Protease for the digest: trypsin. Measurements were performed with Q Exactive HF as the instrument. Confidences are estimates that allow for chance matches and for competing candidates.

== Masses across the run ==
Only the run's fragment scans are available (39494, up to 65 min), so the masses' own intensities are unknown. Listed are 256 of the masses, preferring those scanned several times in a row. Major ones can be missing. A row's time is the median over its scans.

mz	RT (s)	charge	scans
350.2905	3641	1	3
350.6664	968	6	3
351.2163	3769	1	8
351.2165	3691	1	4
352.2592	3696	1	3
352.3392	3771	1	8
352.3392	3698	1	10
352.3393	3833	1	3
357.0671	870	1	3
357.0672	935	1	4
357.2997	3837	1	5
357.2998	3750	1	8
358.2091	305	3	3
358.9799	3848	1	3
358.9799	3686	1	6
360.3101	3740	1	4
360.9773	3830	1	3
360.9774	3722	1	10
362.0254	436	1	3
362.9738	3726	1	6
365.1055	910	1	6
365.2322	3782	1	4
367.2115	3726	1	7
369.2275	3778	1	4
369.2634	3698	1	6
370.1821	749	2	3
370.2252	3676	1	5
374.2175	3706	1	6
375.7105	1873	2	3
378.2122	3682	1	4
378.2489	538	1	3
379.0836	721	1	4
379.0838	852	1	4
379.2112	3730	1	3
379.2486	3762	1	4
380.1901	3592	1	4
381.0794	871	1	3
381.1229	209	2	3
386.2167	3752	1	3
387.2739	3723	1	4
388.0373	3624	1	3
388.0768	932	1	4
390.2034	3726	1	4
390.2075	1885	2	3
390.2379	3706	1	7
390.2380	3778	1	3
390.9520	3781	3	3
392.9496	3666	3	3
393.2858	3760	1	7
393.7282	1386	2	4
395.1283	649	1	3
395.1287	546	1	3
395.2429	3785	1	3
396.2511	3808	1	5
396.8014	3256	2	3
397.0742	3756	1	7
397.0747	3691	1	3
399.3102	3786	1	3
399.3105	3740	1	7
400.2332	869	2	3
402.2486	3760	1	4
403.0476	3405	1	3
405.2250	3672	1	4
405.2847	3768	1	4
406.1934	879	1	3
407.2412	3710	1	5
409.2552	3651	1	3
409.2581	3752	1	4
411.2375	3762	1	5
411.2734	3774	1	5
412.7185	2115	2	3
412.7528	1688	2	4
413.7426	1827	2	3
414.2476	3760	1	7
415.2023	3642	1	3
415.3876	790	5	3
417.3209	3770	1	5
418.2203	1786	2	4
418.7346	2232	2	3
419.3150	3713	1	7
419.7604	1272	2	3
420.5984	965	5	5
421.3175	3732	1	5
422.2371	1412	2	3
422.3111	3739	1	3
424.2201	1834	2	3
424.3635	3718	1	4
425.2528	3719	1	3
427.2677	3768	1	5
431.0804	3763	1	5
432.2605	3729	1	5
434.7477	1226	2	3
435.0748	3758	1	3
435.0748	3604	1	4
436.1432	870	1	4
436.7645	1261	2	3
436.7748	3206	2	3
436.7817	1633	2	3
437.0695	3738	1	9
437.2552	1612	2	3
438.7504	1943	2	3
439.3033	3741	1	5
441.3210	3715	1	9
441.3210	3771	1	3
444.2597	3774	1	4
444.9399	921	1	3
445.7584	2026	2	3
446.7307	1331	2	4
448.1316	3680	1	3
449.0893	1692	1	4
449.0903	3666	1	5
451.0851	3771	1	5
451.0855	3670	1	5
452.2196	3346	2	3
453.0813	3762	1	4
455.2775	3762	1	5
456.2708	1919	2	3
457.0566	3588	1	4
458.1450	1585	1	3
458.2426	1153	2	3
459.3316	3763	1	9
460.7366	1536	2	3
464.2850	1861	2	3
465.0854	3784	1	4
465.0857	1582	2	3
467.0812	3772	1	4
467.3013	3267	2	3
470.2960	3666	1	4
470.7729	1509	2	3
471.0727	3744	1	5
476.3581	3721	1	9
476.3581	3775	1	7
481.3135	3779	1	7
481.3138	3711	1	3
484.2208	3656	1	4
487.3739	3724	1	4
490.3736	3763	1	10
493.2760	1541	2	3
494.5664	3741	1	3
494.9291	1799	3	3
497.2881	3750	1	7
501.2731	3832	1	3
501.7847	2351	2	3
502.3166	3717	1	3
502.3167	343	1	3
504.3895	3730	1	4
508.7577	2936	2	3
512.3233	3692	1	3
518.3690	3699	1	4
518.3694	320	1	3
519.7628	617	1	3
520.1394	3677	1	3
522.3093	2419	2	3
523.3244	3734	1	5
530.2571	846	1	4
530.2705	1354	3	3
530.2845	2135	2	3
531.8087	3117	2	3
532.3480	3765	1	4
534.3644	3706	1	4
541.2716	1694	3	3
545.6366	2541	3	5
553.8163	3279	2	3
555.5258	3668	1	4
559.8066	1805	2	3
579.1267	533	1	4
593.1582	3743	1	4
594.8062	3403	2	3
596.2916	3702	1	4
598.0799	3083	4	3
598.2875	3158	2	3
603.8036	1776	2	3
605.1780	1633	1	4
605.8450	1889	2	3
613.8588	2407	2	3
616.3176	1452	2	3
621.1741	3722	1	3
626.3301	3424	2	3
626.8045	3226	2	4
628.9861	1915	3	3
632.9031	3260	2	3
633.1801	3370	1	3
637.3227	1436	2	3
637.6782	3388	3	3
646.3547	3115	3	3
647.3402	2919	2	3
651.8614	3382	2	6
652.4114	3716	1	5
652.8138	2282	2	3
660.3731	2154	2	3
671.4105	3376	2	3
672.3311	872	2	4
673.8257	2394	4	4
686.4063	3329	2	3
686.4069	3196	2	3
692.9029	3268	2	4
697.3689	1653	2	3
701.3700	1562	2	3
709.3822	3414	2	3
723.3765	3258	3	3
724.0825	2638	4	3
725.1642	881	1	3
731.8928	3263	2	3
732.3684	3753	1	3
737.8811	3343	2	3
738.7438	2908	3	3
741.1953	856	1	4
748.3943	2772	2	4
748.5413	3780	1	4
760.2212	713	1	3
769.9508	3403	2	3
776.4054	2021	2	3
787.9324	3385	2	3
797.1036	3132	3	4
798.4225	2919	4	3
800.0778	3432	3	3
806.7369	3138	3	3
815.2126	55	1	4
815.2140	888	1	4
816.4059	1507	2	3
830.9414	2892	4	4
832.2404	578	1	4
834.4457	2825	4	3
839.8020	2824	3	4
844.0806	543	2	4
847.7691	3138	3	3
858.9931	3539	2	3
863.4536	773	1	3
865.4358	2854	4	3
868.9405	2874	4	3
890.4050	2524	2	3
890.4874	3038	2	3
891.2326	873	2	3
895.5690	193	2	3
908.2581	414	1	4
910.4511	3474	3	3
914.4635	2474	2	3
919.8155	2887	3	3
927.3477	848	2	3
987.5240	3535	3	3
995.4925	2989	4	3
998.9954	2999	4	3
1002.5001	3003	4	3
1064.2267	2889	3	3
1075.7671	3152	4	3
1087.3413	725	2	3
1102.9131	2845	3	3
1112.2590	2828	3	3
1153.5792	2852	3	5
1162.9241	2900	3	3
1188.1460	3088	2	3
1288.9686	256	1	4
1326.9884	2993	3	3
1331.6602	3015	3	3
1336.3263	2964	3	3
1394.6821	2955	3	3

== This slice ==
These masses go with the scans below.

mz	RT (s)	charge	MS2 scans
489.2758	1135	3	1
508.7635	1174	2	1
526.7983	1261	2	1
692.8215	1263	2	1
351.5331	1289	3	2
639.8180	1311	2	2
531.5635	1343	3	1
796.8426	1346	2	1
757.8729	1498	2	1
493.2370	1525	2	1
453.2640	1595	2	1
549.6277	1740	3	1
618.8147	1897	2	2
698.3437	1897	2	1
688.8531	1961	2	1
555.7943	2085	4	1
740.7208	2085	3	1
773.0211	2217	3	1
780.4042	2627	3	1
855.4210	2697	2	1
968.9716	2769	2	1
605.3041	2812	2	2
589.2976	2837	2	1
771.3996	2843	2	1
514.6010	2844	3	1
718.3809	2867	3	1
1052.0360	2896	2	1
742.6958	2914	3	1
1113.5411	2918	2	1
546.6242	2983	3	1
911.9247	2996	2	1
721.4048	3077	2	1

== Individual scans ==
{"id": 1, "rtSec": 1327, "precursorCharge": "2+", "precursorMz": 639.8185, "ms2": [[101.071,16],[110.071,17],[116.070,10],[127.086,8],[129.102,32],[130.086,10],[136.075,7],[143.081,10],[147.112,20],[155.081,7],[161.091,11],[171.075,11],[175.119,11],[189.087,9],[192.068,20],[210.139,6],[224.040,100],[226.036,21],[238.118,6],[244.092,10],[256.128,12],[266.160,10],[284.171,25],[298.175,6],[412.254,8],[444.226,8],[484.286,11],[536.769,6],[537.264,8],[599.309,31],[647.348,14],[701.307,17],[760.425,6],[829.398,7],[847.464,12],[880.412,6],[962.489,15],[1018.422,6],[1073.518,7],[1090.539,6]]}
Peak labels: 147.112 (y1+ +K) | 284.171 (y2+ +H) | 484.286 (y4+ +TV) | 647.348 (y5+ +Y) | 760.425 (y6+ +L) | 847.464 (y7+ +S) | 962.489 (y8+ +D) | 1090.539 (y9+ +Q) | 189.087 (b2+ +ST) | 129.102 (y1-H2O+) | 130.086 (y1-NH3+) | 266.160 (y2-H2O+) | 1073.518 (y9-NH3+) | 536.769 (y9-H2O++) | 537.264 (y9-NH3++) | 171.075 (b2-H2O+) | 161.091 (a2+) | 101.071 (imm. Q) | 110.071 (imm. H) | 136.075 (imm. Y)
Best match: STQDSLYTVHK [0.99]

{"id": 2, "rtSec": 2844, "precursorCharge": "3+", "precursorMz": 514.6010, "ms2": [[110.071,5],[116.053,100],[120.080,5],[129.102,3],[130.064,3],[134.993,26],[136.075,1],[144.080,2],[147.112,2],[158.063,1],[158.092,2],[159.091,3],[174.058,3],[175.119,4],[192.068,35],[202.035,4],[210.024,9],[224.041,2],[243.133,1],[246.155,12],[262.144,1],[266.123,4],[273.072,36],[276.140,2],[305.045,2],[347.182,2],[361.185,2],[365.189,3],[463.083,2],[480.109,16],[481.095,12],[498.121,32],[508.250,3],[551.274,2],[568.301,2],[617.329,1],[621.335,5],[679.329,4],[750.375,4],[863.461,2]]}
Peak labels: 175.119 (y1+ +R) | 246.155 (y2+ +A) | 361.185 (y3+ +D) | 508.250 (y4+ +F) | 621.335 (y5+ +I) | 750.375 (y6+ +E) | 863.461 (y7+ +I) | 266.123 (b2+ +HQ) | 365.189 (b3+ +V) | 551.274 (b4+ +W) | 276.140 (b4++) | 679.329 (b5+ +Q) | 158.092 (y1-NH3+) | 347.182 (b3-H2O+) | 110.071 (imm. H) | 120.080 (imm. F) | 159.091 (imm. W)
Best match: HQVWQIEIFDAR [0.99]

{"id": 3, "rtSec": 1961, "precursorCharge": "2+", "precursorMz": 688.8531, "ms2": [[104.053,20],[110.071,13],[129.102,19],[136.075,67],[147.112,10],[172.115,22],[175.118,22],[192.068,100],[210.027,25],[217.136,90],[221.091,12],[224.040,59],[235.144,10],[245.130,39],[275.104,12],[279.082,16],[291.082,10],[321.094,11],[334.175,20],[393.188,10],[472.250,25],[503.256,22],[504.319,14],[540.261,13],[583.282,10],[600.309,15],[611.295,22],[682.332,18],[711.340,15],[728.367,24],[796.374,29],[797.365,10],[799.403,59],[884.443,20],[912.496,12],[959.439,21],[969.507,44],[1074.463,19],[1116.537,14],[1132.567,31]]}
Peak labels: 147.112 (y1+ +K) | 472.250 (y5+) | 600.309 (y6+ +Q) | 728.367 (y7+ +Q) | 799.403 (y8+ +A) | 969.507 (y10+ +GL) | 1132.567 (y11+ +Y) | 245.130 (b2+ +ML) | 129.102 (y1-H2O+) | 583.282 (y6-NH3+) | 711.340 (y7-NH3+) | 217.136 (a2+) | 221.091 (internal-YG) | 334.175 (internal-LYG) | 104.053 (imm. M) | 136.075 (imm. Y)
Best match: MLYGLAQQGNGPK [0.99]

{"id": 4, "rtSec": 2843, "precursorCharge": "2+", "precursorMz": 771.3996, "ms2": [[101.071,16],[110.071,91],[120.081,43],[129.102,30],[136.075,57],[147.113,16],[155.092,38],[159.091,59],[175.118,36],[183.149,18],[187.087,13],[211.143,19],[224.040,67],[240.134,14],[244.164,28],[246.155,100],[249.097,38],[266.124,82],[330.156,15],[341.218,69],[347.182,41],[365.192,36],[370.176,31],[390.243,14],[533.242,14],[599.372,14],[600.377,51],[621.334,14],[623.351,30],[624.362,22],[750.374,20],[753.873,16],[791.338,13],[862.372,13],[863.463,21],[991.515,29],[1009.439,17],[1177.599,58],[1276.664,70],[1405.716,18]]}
The same neutral mass as scan 2, in a different charge state and at about the same time. Shared peaks include that scan's b2+, b3+, y1+, y2+, y5+, y6+ and y7+.
Peak labels: 175.118 (y1+ +R) | 246.155 (y2+ +A) | 621.334 (y5+ +IFD) | 750.374 (y6+ +E) | 863.463 (y7+ +I) | 991.515 (y8+ +Q) | 1177.599 (y9+ +W) | 1276.664 (y10+ +V) | 266.124 (b2+ +HQ) | 365.192 (b3+ +V) | 249.097 (b2-NH3+) | 347.182 (b3-H2O+) | 101.071 (imm. Q) | 110.071 (imm. H) | 120.081 (imm. F) | 159.091 (imm. W)
Best match: HQVWQIEIFDAR [0.99]

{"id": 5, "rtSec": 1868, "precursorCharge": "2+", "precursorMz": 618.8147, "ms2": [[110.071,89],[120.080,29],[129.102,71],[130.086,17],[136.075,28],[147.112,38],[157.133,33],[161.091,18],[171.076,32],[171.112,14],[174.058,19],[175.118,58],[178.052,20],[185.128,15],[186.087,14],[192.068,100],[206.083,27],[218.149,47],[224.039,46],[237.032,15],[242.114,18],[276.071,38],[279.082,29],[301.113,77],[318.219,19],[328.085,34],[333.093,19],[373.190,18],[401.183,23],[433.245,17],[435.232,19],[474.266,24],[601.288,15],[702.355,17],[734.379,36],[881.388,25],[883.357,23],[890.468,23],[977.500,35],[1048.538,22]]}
Peak labels: 175.118 (y1+ +R) | 435.232 (y3+ +PY) | 734.379 (y6+ +DAL) | 890.468 (y8+ +GV) | 977.500 (y9+ +S) | 1048.538 (y10+ +A) | 171.076 (b2-H2O+) | 242.114 (b3-H2O+) | 161.091 (a2+) | 136.075 (imm. Y)
Best match: TSASGVDALPYR [0.99]

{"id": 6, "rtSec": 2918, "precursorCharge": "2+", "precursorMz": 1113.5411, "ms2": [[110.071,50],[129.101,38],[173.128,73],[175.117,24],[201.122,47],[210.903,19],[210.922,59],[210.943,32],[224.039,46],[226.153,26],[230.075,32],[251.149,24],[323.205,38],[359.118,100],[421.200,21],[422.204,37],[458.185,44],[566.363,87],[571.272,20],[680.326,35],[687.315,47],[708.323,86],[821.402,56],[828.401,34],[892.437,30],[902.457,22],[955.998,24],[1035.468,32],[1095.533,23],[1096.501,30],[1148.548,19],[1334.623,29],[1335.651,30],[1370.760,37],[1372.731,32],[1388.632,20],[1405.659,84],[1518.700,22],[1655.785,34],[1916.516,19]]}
Peak labels: 422.204 (y4+) | 687.315 (y6+ +HQ) | 1035.468 (y9+ +NSF) | 1148.548 (y10+ +L) | 1334.623 (y11+ +W) | 1405.659 (y12+ +A) | 1655.785 (y14+ +HL) | 828.401 (y14++) | 230.075 (b2+ +DN) | 359.118 (b3+ +E) | 458.185 (b4+ +V) | 571.272 (b5+ +L) | 708.323 (b6+ +H) | 821.402 (b7+ +L) | 892.437 (b8+ +A) | 129.101 (y1-H2O+) | 1388.632 (y12-NH3+) | 251.149 (internal-LH) | 110.071 (imm. H)
Best match: DNEVLHLAWLNSFHQSGMK [0.99]

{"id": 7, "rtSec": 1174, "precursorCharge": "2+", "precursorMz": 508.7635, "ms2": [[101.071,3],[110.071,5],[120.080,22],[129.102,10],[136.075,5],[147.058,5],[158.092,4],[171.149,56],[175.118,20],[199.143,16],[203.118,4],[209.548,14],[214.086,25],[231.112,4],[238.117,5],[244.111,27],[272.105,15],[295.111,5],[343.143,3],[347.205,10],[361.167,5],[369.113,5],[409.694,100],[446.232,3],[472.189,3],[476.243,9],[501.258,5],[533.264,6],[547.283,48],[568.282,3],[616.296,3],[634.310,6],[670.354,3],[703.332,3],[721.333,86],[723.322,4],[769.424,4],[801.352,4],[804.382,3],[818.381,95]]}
Peak labels: 175.118 (y1+ +R) | 347.205 (y3+ +AT) | 476.243 (y4+ +E) | 547.283 (y5+ +A) | 721.333 (y6+ +C[+71.0371]) | 361.167 (y6++) | 818.381 (y7+ +P) | 409.694 (y7++) | 199.143 (b2+ +VV) | 158.092 (y1-NH3+) | 801.352 (y7-NH3+) | 171.149 (a2+) | 244.111 (internal-PC[+71.0371]-CO) | 272.105 (internal-PC[+71.0371]) | 343.143 (internal-PC[+71.0371]A)
Best match: VVPC[+71.0371]AEATR [0.90]

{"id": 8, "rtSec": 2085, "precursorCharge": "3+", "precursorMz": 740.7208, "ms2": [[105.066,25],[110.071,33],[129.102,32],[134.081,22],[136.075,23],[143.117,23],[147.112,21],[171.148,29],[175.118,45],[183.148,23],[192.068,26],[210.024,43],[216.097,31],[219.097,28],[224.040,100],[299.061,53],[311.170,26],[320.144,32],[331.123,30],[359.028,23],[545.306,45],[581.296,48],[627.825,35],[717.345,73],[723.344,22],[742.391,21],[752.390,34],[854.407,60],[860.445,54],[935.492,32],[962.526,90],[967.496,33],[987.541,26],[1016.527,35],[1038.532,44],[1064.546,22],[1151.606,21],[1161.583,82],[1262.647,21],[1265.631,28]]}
Peak labels: 175.118 (y1+ +R) | 752.390 (y6+) | 962.526 (y8+ +PI) | 717.345 (b7+) | 110.071 (imm. H) | 136.075 (imm. Y)
Best match: SNHHGALIQAGATPIYLETAR [0.60]
Probably mixed in: GISALALHGDLEQR, 2+, precursor 740.40. Ions: 545.306 (y4+) | 854.407 (y7+) | 935.492 (b10+) | 967.496 (y8+) | 1038.532 (y9+)

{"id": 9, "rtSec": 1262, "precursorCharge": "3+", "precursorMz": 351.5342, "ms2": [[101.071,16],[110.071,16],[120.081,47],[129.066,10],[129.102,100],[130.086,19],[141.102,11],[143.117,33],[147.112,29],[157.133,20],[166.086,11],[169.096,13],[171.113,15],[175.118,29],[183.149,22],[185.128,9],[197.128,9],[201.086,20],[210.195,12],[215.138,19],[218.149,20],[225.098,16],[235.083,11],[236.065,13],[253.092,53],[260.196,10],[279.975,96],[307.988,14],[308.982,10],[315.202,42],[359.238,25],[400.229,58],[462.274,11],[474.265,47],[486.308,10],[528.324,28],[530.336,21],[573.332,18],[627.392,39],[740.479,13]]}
Peak labels: 147.112 (y1+ +K) | 218.149 (y2+ +A) | 315.202 (y3+ +P) | 462.274 (y4+ +F) | 253.092 (b2+ +DH) | 129.102 (y1-H2O+) | 130.086 (y1-NH3+) | 573.332 (y5-NH3+) | 235.083 (b2-H2O+) | 225.098 (a2+) | 486.308 (internal-PIKF) | 110.071 (imm. H) | 120.081 (imm. F)
Best match: DHPIKFPAK [0.99]
Probably mixed in: LAEIVKPQR, 3+, precursor 351.89. Ions: 175.118 (y1+) | 185.128 (b2+) | 400.229 (y3+) | 528.324 (y4+) | 627.392 (y5+) | 740.479 (y6+)

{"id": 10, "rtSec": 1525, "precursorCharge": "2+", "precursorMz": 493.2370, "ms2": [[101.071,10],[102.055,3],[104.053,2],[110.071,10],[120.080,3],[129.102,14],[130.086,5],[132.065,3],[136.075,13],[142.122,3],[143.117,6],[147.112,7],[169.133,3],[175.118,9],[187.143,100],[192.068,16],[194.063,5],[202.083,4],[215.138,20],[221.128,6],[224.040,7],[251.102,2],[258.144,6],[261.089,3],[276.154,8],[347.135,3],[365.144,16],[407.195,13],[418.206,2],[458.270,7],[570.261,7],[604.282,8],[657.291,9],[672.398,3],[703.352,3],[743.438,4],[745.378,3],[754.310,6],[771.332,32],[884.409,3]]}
Peak labels: 147.112 (y1+ +K) | 276.154 (y2+ +E) | 407.195 (y3+ +M) | 570.261 (y4+ +Y) | 657.291 (y5+ +S) | 771.332 (y6+ +N) | 884.409 (y7+ +L) | 215.138 (b2+ +TL) | 129.102 (y1-H2O+) | 130.086 (y1-NH3+) | 258.144 (y2-H2O+) | 754.310 (y6-NH3+) | 187.143 (a2+) | 202.083 (internal-NS) | 251.102 (internal-SY) | 261.089 (internal-ME) | 347.135 (internal-NSY-H2O) | 365.144 (internal-NSY) | 102.055 (imm. E) | 104.053 (imm. M) | 136.075 (imm. Y)
Best match: TLNSYMEK [0.99]

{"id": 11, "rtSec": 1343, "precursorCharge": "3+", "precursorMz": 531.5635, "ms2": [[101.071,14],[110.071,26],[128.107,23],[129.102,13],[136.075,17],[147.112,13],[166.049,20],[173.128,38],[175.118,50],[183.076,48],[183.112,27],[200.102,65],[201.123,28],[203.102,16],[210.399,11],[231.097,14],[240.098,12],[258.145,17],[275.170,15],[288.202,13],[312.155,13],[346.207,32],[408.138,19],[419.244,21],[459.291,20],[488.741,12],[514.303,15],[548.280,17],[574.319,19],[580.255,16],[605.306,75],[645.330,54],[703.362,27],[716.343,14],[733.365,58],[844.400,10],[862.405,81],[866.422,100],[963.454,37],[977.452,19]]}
Peak labels: 175.118 (y1+ +R) | 548.280 (y5+) | 645.330 (y6+ +P) | 580.255 (y10++) | 101.071 (a1+) | 110.071 (imm. H)
Best match: QSSMFDDHPSSQAR [0.90]

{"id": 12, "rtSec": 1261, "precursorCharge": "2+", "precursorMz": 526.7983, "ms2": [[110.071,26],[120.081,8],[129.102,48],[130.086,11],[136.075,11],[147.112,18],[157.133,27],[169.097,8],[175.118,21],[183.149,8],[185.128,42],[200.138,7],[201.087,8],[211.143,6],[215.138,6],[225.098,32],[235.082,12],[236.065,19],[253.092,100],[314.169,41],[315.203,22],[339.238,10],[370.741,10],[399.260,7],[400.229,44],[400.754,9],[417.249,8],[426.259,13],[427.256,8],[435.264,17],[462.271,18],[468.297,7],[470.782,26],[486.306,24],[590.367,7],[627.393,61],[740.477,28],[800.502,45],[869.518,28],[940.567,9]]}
Same neutral mass as scan 9, at another charge and at about the same time. Shared peaks include that scan's b2+, y1+, y3+ and y4+.
Peak labels: 147.112 (y1+ +K) | 315.203 (y3+ +PA) | 462.271 (y4+ +F) | 590.367 (y5+ +K) | 800.502 (y7+ +PI) | 400.754 (y7++) | 253.092 (b2+ +DH) | 129.102 (y1-H2O+) | 130.086 (y1-NH3+) | 200.138 (y2-H2O+) | 235.082 (b2-H2O+) | 225.098 (a2+) | 339.238 (internal-PIK) | 486.306 (internal-PIKF) | 110.071 (imm. H) | 120.081 (imm. F)
Best match: DHPIKFPAK [0.99]
Probably mixed in: LAEIVKPQR, 2+, precursor 527.32. Ions: 175.118 (y1+) | 185.128 (b2+) | 314.169 (b3+) | 400.229 (y3+) | 427.256 (b4+) | 627.393 (y5+) | 740.477 (y6+) | 869.518 (y7+)

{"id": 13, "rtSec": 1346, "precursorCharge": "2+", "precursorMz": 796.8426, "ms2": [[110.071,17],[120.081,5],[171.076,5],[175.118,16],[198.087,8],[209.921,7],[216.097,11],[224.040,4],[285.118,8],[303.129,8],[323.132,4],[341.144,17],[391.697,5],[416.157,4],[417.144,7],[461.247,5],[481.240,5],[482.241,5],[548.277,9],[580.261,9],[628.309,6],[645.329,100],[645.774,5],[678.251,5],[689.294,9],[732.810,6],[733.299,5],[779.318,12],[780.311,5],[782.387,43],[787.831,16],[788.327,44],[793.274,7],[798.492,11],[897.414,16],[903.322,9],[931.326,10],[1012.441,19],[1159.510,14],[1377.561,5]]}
The same neutral mass as scan 11, at another charge and at about the same time. Shared peaks include that scan's y1+, y5+, y6+ and y10++.
Peak labels: 175.118 (y1+ +R) | 461.247 (y4+ +SQA) | 548.277 (y5+ +S) | 645.329 (y6+ +P) | 782.387 (y7+ +H) | 391.697 (y7++) | 897.414 (y8+ +D) | 1012.441 (y9+ +D) | 1159.510 (y10+ +F) | 580.261 (y10++) | 645.774 (y11++ +M) | 689.294 (y12++ +S) | 732.810 (y13++ +S) | 216.097 (b2+ +QS) | 303.129 (b3+ +S) | 628.309 (y6-NH3+) | 198.087 (b2-H2O+) | 285.118 (b3-H2O+) | 416.157 (b4-H2O+) | 417.144 (b4-NH3+) | 678.251 (b6-H2O+) | 793.274 (b7-H2O+) | 931.326 (b8-NH3+) | 787.831 (prec-H2O++) | 788.327 (prec-NH3++) | 110.071 (imm. H) | 120.081 (imm. F)
Best match: QSSMFDDHPSSQAR [0.99]

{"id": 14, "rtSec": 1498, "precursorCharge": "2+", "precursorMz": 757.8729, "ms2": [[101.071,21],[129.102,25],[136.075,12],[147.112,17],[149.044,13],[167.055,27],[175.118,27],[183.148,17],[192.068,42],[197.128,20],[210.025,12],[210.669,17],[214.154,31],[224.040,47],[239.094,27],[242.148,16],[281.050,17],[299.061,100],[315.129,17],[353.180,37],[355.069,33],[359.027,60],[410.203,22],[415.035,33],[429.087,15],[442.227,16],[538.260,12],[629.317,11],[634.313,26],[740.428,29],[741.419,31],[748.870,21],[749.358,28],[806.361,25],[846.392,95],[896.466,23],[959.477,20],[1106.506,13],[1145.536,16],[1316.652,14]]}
Peak labels: 147.112 (y1+ +K) | 634.313 (y7+) | 846.392 (y9+ +PD) | 959.477 (y10+ +I) | 1145.536 (y12+ +GE) | 242.148 (b2+ +QL) | 129.102 (y1-H2O+) | 353.180 (b3-NH3+) | 410.203 (b4-NH3+) | 538.260 (b5-H2O+) | 101.071 (a1+) | 214.154 (a2+) | 748.870 (prec-H2O++) | 749.358 (prec-NH3++) | 315.129 (internal-QGE)
Best match: QLQGEIPDSGAGSQK [0.90]

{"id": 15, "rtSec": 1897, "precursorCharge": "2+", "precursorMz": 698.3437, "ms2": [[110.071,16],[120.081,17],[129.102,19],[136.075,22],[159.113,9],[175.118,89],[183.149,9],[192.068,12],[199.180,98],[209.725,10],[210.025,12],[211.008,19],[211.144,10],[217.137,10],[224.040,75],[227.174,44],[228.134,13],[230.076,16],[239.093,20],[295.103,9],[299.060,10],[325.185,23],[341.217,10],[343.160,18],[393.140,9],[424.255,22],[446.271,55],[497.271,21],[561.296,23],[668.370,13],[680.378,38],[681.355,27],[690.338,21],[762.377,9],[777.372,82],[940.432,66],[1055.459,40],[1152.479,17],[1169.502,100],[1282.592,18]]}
Peak labels: 175.118 (y1+ +R) | 446.271 (y4+ +GTL) | 561.296 (y5+ +D) | 690.338 (y6+ +E) | 777.372 (y7+ +S) | 940.432 (y8+ +Y) | 1055.459 (y9+ +D) | 1169.502 (y10+ +N) | 1282.592 (y11+ +L) | 227.174 (b2+ +IL) | 341.217 (b3+ +N) | 1152.479 (y10-NH3+) | 199.180 (a2+) | 228.134 (internal-LN) | 230.076 (internal-ND) | 343.160 (internal-LND) | 393.140 (internal-NDY) | 136.075 (imm. Y)
Best match: ILNDYSEDGTLR [0.99]

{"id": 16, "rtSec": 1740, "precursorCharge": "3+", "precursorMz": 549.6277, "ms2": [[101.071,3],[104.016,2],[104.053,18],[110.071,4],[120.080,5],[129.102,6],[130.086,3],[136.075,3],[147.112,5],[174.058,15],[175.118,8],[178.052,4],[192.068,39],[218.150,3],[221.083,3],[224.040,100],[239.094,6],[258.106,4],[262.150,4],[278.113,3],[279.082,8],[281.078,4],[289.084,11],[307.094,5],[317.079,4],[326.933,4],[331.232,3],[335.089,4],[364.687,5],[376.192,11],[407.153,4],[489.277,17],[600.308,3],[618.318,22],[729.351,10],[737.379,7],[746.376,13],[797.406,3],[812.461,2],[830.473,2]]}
Peak labels: 147.112 (y1+ +K) | 218.150 (y2+ +A) | 331.232 (y3+ +I) | 737.379 (y6+ +NYE) | 797.406 (b7+) | 129.102 (y1-H2O+) | 130.086 (y1-NH3+) | 618.318 (y11-H2O++) | 101.071 (imm. Q) | 110.071 (imm. H) | 120.080 (imm. F) | 136.075 (imm. Y)
Best match: KHQFANALNYEIAK [0.90]

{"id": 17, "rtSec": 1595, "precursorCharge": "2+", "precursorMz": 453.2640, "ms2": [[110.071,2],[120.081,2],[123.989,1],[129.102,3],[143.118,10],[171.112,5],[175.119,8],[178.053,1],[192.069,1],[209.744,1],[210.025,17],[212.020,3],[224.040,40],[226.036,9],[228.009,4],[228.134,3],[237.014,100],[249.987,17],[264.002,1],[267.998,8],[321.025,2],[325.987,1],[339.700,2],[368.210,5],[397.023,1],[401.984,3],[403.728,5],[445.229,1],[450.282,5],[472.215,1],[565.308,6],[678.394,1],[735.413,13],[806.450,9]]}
Peak labels: 175.119 (y1+ +R) | 450.282 (y3+ +FK) | 565.308 (y4+ +D) | 678.394 (y5+ +L) | 339.700 (y5++) | 735.413 (y6+ +G) | 368.210 (y6++) | 806.450 (y7+ +A) | 403.728 (y7++) | 171.112 (b2+ +VA) | 228.134 (b3+ +G) | 143.118 (a2+) | 120.081 (imm. F)
Best match: VAGLDFKR [0.99]

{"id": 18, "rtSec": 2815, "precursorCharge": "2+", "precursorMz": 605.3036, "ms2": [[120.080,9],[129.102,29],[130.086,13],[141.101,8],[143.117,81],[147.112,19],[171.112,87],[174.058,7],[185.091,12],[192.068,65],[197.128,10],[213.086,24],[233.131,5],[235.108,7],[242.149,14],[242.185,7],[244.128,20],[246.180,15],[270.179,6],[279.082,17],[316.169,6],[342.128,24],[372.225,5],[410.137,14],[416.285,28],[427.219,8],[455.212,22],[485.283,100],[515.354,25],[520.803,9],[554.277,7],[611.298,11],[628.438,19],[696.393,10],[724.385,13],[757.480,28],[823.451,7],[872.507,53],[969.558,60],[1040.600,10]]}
Peak labels: 244.128 (y2+ +PQ) | 372.225 (y3+ +K) | 410.137 (b3+ +DFM[+15.9949]) | 235.108 (a2+) | 120.080 (imm. F)
Best match: DFM[+15.9949]IAMLKPQ [0.90]
Probably mixed in: GLAPDEIVGLVK, 2+, precursor 605.86. Ions: 147.112 (y1+) | 171.112 (b2+) | 242.149 (b3+) | 246.180 (y2+) | 416.285 (y4+) | 515.354 (y5+) | 628.438 (y6+) | 757.480 (y7+) | 872.507 (y8+) | 969.558 (y9+) | 1040.600 (y10+)

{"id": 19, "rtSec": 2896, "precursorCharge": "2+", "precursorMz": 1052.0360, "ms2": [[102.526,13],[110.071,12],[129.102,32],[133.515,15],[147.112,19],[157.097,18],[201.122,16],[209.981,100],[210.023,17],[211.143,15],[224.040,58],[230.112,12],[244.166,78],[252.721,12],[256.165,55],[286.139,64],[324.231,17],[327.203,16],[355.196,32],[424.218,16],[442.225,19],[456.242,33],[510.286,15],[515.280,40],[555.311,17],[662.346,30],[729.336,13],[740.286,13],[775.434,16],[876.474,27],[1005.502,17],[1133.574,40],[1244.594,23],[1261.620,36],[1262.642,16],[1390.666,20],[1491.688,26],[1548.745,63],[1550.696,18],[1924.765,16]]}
Peak labels: 147.112 (y1+ +K) | 244.166 (y2+ +P) | 515.280 (y5+ +AAE) | 662.346 (y6+ +F) | 775.434 (y7+ +L) | 876.474 (y8+ +T) | 1005.502 (y9+ +E) | 1133.574 (y11+ +GA) | 1261.620 (y12+ +Q) | 1390.666 (y13+ +E) | 1548.745 (y15+ +GT) | 157.097 (b2+ +GV) | 256.165 (b3+ +V) | 327.203 (b4+ +A) | 442.225 (b5+ +D) | 555.311 (b6+ +L) | 355.196 (y3-H2O+) | 1244.594 (y12-NH3+) | 424.218 (b5-H2O+) | 129.102 (a2+) | 286.139 (internal-VAD)
Best match: GVVADLGTEQGAETLFAAEPK [0.99]

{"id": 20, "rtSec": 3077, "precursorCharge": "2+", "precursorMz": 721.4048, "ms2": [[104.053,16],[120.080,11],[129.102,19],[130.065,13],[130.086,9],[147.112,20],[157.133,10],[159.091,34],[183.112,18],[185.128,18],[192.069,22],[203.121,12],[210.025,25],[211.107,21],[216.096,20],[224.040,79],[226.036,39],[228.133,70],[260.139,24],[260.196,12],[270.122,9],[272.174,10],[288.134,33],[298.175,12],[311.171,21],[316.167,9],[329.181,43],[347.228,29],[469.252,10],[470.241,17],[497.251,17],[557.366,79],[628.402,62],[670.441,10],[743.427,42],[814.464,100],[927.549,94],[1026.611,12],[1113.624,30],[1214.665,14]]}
Peak labels: 147.112 (y1+ +K) | 260.196 (y2+ +L) | 347.228 (y3+ +S) | 557.366 (y5+ +PL) | 628.402 (y6+ +A) | 743.427 (y7+ +D) | 814.464 (y8+ +A) | 927.549 (y9+ +L) | 1113.624 (y10+ +W) | 1214.665 (y11+ +T) | 228.133 (b2+ +LN) | 329.181 (b3+ +T) | 129.102 (y1-H2O+) | 130.086 (y1-NH3+) | 211.107 (b2-NH3+) | 311.171 (b3-H2O+) | 497.251 (b4-H2O+) | 157.133 (internal-LA-CO) | 185.128 (internal-LA) | 216.096 (internal-NT) | 260.139 (internal-TW-CO) | 270.122 (internal-TW-H2O) | 288.134 (internal-TW) | 298.175 (internal-PLS) | 159.091 (imm. W)
Best match: LNTWLADAPLSLK [0.99]

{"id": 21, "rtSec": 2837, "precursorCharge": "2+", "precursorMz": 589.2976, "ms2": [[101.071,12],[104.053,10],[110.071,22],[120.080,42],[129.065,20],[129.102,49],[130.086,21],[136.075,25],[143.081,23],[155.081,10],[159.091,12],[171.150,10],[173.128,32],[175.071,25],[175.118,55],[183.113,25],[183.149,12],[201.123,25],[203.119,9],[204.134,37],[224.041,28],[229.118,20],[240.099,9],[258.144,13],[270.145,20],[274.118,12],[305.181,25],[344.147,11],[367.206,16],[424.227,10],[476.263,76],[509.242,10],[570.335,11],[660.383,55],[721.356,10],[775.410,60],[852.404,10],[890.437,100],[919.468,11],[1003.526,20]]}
Peak labels: 175.118 (y1+ +R) | 476.263 (y4+ +GML) | 660.383 (y6+ +AI) | 775.410 (y7+ +D) | 890.437 (y8+ +D) | 1003.526 (y9+ +L) | 175.071 (b2+ +SS) | 270.145 (b3-H2O+) | 173.128 (internal-SL-CO) | 183.113 (internal-SL-H2O) | 201.123 (internal-SL) | 229.118 (internal-LD) | 104.053 (imm. M)
Best match: SSLDDAIGMLR [0.99]

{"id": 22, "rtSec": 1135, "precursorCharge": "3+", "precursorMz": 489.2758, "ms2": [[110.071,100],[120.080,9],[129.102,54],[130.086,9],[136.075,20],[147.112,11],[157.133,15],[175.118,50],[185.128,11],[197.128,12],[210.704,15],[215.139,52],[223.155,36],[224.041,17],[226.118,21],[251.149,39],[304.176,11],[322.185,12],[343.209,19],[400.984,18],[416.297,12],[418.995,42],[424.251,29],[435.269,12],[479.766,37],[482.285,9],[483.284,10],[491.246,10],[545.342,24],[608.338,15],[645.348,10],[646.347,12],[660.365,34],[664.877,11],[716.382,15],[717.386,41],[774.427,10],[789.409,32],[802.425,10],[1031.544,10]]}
Peak labels: 175.118 (y1+ +R) | 416.297 (y3+ +KI) | 545.342 (y4+ +E) | 660.365 (y5+ +D) | 789.409 (y6+ +E) | 1031.544 (y8+ +NK) | 608.338 (y10++ +AL) | 664.877 (y11++ +L) | 251.149 (b2+ +HL) | 322.185 (b3+ +A) | 435.269 (b4+ +L) | 646.347 (b11++) | 304.176 (b3-H2O+) | 223.155 (a2+) | 157.133 (internal-LA-CO) | 185.128 (internal-LA) | 110.071 (imm. H)
Best match: HLALNKEDEKIR [0.99]

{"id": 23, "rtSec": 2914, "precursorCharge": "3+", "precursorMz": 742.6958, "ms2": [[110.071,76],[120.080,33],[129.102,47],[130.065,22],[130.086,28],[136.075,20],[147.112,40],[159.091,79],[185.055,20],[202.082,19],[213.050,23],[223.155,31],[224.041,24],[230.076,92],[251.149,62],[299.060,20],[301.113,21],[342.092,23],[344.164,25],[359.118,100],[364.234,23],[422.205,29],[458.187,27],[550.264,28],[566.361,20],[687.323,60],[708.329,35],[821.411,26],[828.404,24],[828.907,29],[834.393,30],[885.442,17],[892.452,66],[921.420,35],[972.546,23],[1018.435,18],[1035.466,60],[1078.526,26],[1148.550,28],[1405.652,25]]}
Same neutral mass as scan 6, at another charge and at about the same time. The peaks in common include scan 6's b7+, b8+, y4+, y6+, y9+, y10+, y12+ and y14++.
Peak labels: 147.112 (y1+ +K) | 422.205 (y4+ +SGM) | 550.264 (y5+ +Q) | 687.323 (y6+ +H) | 344.164 (y6++) | 834.393 (y7+ +F) | 921.420 (y8+ +S) | 1035.466 (y9+ +N) | 1148.550 (y10+ +L) | 1405.652 (y12+ +AW) | 828.404 (y14++ +HL) | 230.076 (b2+ +DN) | 359.118 (b3+ +E) | 458.187 (b4+ +V) | 708.329 (b6+ +LH) | 821.411 (b7+ +L) | 892.452 (b8+ +A) | 1078.526 (b9+ +W) | 129.102 (y1-H2O+) | 130.086 (y1-NH3+) | 1018.435 (y9-NH3+) | 213.050 (b2-NH3+) | 342.092 (b3-NH3+) | 202.082 (a2+) | 223.155 (internal-LH-CO) | 251.149 (internal-LH) | 364.234 (internal-LHL) | 110.071 (imm. H) | 120.080 (imm. F) | 159.091 (imm. W) | 828.907 (y14++ iso1)
Best match: DNEVLHLAWLNSFHQSGMK [0.99]

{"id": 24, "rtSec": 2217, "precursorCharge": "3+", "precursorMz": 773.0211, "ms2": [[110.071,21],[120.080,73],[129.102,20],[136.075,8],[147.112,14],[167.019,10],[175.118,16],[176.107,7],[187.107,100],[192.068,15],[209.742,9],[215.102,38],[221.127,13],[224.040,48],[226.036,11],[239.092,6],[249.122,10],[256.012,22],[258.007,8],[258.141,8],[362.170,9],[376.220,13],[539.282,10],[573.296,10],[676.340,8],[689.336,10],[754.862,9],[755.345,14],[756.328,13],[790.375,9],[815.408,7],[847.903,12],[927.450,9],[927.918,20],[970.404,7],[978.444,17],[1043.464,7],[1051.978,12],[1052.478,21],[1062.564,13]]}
Peak labels: none
Best match: unknown

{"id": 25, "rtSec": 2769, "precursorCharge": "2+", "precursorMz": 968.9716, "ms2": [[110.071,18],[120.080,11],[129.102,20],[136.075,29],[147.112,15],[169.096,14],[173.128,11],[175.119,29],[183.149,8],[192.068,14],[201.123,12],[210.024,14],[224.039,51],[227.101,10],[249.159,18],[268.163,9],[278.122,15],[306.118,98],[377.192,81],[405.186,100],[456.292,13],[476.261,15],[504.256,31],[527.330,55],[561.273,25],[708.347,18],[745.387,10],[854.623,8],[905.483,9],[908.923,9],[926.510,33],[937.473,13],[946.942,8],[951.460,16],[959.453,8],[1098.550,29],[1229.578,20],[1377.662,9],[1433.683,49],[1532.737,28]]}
Peak labels: 175.119 (y1+ +R) | 456.292 (y4+ +PAL) | 527.330 (y5+ +A) | 926.510 (y9+) | 1098.550 (y11+ +GD) | 1229.578 (y12+ +M) | 1433.683 (y14+ +GF) | 1532.737 (y15+ +V) | 306.118 (b3+ +[-17.0265]-QGH) | 405.186 (b4+ +V) | 504.256 (b5+ +V) | 561.273 (b6+ +G) | 708.347 (b7+ +F) | 278.122 (a3+) | 377.192 (a4+) | 476.261 (a5+) | 169.096 (internal-AP) | 110.071 (imm. H) | 120.080 (imm. F)
Best match: [-17.0265]-QGHVVGFMGDGINDAPALR [0.99]

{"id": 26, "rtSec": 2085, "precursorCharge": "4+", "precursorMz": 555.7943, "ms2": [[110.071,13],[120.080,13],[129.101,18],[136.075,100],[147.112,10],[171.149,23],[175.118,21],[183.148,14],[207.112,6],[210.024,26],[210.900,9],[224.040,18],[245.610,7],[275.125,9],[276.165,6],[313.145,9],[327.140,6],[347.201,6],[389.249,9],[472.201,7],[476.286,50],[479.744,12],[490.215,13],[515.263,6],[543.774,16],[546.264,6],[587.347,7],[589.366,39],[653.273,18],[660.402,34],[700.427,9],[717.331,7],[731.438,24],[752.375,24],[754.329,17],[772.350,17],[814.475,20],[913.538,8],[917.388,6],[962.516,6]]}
Peak labels: 175.118 (y1+ +R) | 347.201 (y3+ +TA) | 962.516 (y8+) | 717.331 (b7+) | 479.744 (b9++ +IQ) | 515.263 (b10++ +A) | 543.774 (b11++ +G) | 110.071 (imm. H) | 136.075 (imm. Y)
Best match: SNHHGALIQAGATPIYLETAR [0.90]
Probably mixed in: EENKEAAYAALSLTR, 3+, precursor 555.95. Ions: 276.165 (y2+) | 389.249 (y3+) | 589.366 (y5+) | 660.402 (y6+) | 731.438 (y7+)

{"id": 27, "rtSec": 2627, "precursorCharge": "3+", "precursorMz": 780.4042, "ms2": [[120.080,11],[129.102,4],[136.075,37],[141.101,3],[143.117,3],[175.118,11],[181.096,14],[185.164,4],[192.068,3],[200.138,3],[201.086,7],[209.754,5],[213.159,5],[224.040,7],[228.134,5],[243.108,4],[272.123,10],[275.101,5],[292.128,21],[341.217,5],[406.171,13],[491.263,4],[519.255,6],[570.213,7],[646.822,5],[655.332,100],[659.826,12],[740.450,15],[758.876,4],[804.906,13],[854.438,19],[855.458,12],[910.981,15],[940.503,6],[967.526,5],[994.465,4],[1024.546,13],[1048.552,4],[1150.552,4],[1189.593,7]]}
Peak labels: 175.118 (y1+ +R) | 740.450 (y6+) | 655.332 (y11++) | 804.906 (y14++ +AID) | 854.438 (y15++ +V) | 910.981 (y16++ +L) | 967.526 (y17++ +L) | 1024.546 (y18++ +N) | 292.128 (b2+ +YQ) | 406.171 (b3+ +N) | 519.255 (b4+ +L) | 646.822 (y11-NH3++) | 275.101 (b2-NH3+) | 491.263 (a4+) | 185.164 (internal-LV-CO) | 200.138 (internal-NL-CO) | 213.159 (internal-LV) | 228.134 (internal-NL) | 243.108 (internal-QN) | 341.217 (internal-NLL) | 570.213 (internal-PNQDD) | 136.075 (imm. Y)
Best match: YQNLLVAIDPNQDDQPALRR [0.80]; alternatively YQNILVAIDPNQDDQPALRR [0.05]

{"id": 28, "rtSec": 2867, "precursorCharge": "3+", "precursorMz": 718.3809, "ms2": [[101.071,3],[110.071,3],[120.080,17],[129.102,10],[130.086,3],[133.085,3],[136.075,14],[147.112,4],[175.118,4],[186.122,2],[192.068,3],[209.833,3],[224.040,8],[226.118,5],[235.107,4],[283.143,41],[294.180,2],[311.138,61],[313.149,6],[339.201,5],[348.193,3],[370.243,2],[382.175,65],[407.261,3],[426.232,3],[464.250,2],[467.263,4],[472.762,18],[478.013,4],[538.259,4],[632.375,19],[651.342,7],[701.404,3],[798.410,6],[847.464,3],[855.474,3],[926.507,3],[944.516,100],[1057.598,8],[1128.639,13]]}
Peak labels: 147.112 (y1+ +K) | 855.474 (y7+) | 370.243 (b4+) | 129.102 (y1-H2O+) | 130.086 (y1-NH3+) | 120.080 (b3-H2O++) | 101.071 (a2+) | 110.071 (imm. H)
Best match: AGKLTEEQAQELIDHLVMK [0.60]

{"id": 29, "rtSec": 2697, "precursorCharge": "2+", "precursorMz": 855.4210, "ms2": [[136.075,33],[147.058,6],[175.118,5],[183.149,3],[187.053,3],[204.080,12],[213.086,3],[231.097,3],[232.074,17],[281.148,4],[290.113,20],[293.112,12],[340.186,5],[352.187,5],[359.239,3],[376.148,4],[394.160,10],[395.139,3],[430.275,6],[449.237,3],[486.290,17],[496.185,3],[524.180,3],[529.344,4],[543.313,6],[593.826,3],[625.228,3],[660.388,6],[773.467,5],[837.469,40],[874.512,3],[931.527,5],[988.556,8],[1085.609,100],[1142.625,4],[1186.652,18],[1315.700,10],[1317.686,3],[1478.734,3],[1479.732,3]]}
Peak labels: 175.118 (y1+ +R) | 359.239 (y3+ +AL) | 430.275 (y4+ +A) | 529.344 (y5+ +V) | 660.388 (y6+ +M) | 773.467 (y7+ +I) | 874.512 (y8+ +T) | 931.527 (y9+ +G) | 988.556 (y10+ +G) | 1085.609 (y11+ +P) | 543.313 (y11++) | 1186.652 (y12+ +T) | 593.826 (y12++) | 1315.700 (y13+ +E) | 232.074 (b2+ +GC[+71.0371]) | 395.139 (b3+ +Y) | 524.180 (b4+ +E) | 625.228 (b5+ +T) | 204.080 (a2+) | 496.185 (a4+) | 213.086 (internal-ET-H2O) | 231.097 (internal-ET) | 293.112 (internal-YE) | 376.148 (internal-YET-H2O) | 394.160 (internal-YET) | 136.075 (imm. Y)
Best match: GC[+71.0371]YETPGGTIMVAALR [0.90]

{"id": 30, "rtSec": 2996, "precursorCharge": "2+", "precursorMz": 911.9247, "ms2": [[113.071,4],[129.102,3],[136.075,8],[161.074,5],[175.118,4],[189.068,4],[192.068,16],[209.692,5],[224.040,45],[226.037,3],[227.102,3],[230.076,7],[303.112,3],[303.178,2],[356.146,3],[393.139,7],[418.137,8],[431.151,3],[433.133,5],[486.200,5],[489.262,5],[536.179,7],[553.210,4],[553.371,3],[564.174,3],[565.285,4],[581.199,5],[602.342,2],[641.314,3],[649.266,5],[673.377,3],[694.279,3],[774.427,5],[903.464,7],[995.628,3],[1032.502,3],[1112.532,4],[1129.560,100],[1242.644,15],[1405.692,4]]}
Peak labels: 175.118 (y1+ +R) | 303.178 (y2+ +Q) | 489.262 (y3+ +W) | 602.342 (y4+ +L) | 673.377 (y5+ +A) | 774.427 (y6+ +T) | 903.464 (y7+ +E) | 1032.502 (y8+ +E) | 1129.560 (y9+ +P) | 565.285 (y9++) | 1242.644 (y10+ +L) | 1405.692 (y11+ +Y) | 189.068 (b2+ +GM) | 303.112 (b3+ +N) | 418.137 (b4+ +D) | 581.199 (b5+ +Y) | 694.279 (b6+ +L) | 1112.532 (y9-NH3+) | 564.174 (b5-NH3+) | 161.074 (a2+) | 553.210 (a5+) | 227.102 (internal-PE) | 230.076 (internal-ND) | 356.146 (internal-PEE) | 393.139 (internal-NDY) | 641.314 (internal-PEETAL) | 136.075 (imm. Y)
Best match: GMNDYLPEETALWQR [0.99]

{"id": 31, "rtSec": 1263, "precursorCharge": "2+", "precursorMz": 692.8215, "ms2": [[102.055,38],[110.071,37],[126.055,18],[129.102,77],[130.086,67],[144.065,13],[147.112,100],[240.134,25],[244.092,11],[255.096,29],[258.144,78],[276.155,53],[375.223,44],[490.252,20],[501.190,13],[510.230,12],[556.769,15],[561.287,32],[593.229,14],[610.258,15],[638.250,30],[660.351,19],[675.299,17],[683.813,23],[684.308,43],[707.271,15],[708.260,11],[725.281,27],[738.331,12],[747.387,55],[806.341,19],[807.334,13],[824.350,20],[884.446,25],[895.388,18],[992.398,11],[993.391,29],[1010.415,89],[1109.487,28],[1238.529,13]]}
Peak labels: 147.112 (y1+ +K) | 276.155 (y2+ +E) | 375.223 (y3+ +V) | 490.252 (y4+ +D) | 561.287 (y5+ +A) | 660.351 (y6+ +V) | 747.387 (y7+ +S) | 884.446 (y8+ +H) | 556.769 (y10++ +NN) | 144.065 (b1+ +[+42.0106]-T) | 501.190 (b4+ +ENN) | 638.250 (b5+ +H) | 725.281 (b6+ +S) | 824.350 (b7+ +V) | 895.388 (b8+ +A) | 1010.415 (b9+ +D) | 1109.487 (b10+ +V) | 1238.529 (b11+ +E) | 129.102 (y1-H2O+) | 130.086 (y1-NH3+) | 258.144 (y2-H2O+) | 255.096 (b2-H2O+) | 707.271 (b6-H2O+) | 708.260 (b6-NH3+) | 806.341 (b7-H2O+) | 992.398 (b9-H2O+) | 993.391 (b9-NH3+) | 610.258 (a5+) | 683.813 (prec-H2O++) | 684.308 (prec-NH3++) | 244.092 (internal-EN) | 102.055 (imm. E) | 110.071 (imm. H)
Best match: [+42.0106]-TENNHSVADVEK [0.99]

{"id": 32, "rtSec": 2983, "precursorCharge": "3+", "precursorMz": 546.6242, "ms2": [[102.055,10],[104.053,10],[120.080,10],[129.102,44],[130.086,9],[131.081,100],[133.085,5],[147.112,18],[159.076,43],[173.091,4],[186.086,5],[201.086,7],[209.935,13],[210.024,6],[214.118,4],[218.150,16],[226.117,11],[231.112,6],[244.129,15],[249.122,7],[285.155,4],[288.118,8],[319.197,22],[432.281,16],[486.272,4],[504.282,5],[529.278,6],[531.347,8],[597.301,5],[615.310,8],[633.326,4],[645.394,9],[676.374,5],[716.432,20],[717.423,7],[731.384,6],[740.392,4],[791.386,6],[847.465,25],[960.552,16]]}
Peak labels: 147.112 (y1+ +K) | 218.150 (y2+ +A) | 319.197 (y3+ +T) | 432.281 (y4+ +L) | 531.347 (y5+ +V) | 645.394 (y6+ +N) | 716.432 (y7+ +A) | 847.465 (y8+ +M) | 960.552 (y9+ +L) | 740.392 (y13++) | 159.076 (b2+ +SA) | 288.118 (b3+ +E) | 791.386 (b7+) | 129.102 (y1-H2O+) | 130.086 (y1-NH3+) | 731.384 (y13-H2O++) | 131.081 (a2+) | 173.091 (internal-TA) | 186.086 (internal-AN) | 201.086 (internal-AE) | 214.118 (internal-NV) | 244.129 (internal-DK) | 285.155 (internal-ANV) | 504.282 (internal-FDKL) | 102.055 (imm. E) | 104.053 (imm. M) | 120.080 (imm. F)
Best match: SAEFDKLMANVLTAK [0.99]

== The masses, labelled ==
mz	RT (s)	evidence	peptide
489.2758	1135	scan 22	HLALNKEDEKIR
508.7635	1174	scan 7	VVPC[+71.0371]AEATR
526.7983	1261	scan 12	DHPIKFPAK
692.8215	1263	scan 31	[+42.0106]-TENNHSVADVEK
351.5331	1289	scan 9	DHPIKFPAK
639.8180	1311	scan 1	STQDSLYTVHK
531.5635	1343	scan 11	QSSMFDDHPSSQAR
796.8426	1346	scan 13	QSSMFDDHPSSQAR
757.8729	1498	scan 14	QLQGEIPDSGAGSQK
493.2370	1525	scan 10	TLNSYMEK
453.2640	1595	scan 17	VAGLDFKR
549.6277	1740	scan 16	KHQFANALNYEIAK
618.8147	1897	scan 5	TSASGVDALPYR
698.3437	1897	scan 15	ILNDYSEDGTLR
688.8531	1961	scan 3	MLYGLAQQGNGPK
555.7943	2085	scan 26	SNHHGALIQAGATPIYLETAR
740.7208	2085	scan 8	SNHHGALIQAGATPIYLETAR (uncertain)
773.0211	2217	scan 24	no label
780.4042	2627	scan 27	YQNLLVAIDPNQDDQPALRR (I or L uncertain)
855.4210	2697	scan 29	GC[+71.0371]YETPGGTIMVAALR
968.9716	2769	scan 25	[-17.0265]-QGHVVGFMGDGINDAPALR
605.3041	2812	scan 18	DFM[+15.9949]IAMLKPQ
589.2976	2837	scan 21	SSLDDAIGMLR
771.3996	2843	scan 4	HQVWQIEIFDAR
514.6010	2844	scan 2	HQVWQIEIFDAR
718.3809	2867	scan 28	AGKLTEEQAQELIDHLVMK (uncertain)
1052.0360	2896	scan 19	GVVADLGTEQGAETLFAAEPK
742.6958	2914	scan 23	DNEVLHLAWLNSFHQSGMK
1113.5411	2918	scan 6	DNEVLHLAWLNSFHQSGMK
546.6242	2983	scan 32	SAEFDKLMANVLTAK
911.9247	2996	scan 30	GMNDYLPEETALWQR
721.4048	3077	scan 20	LNTWLADAPLSLK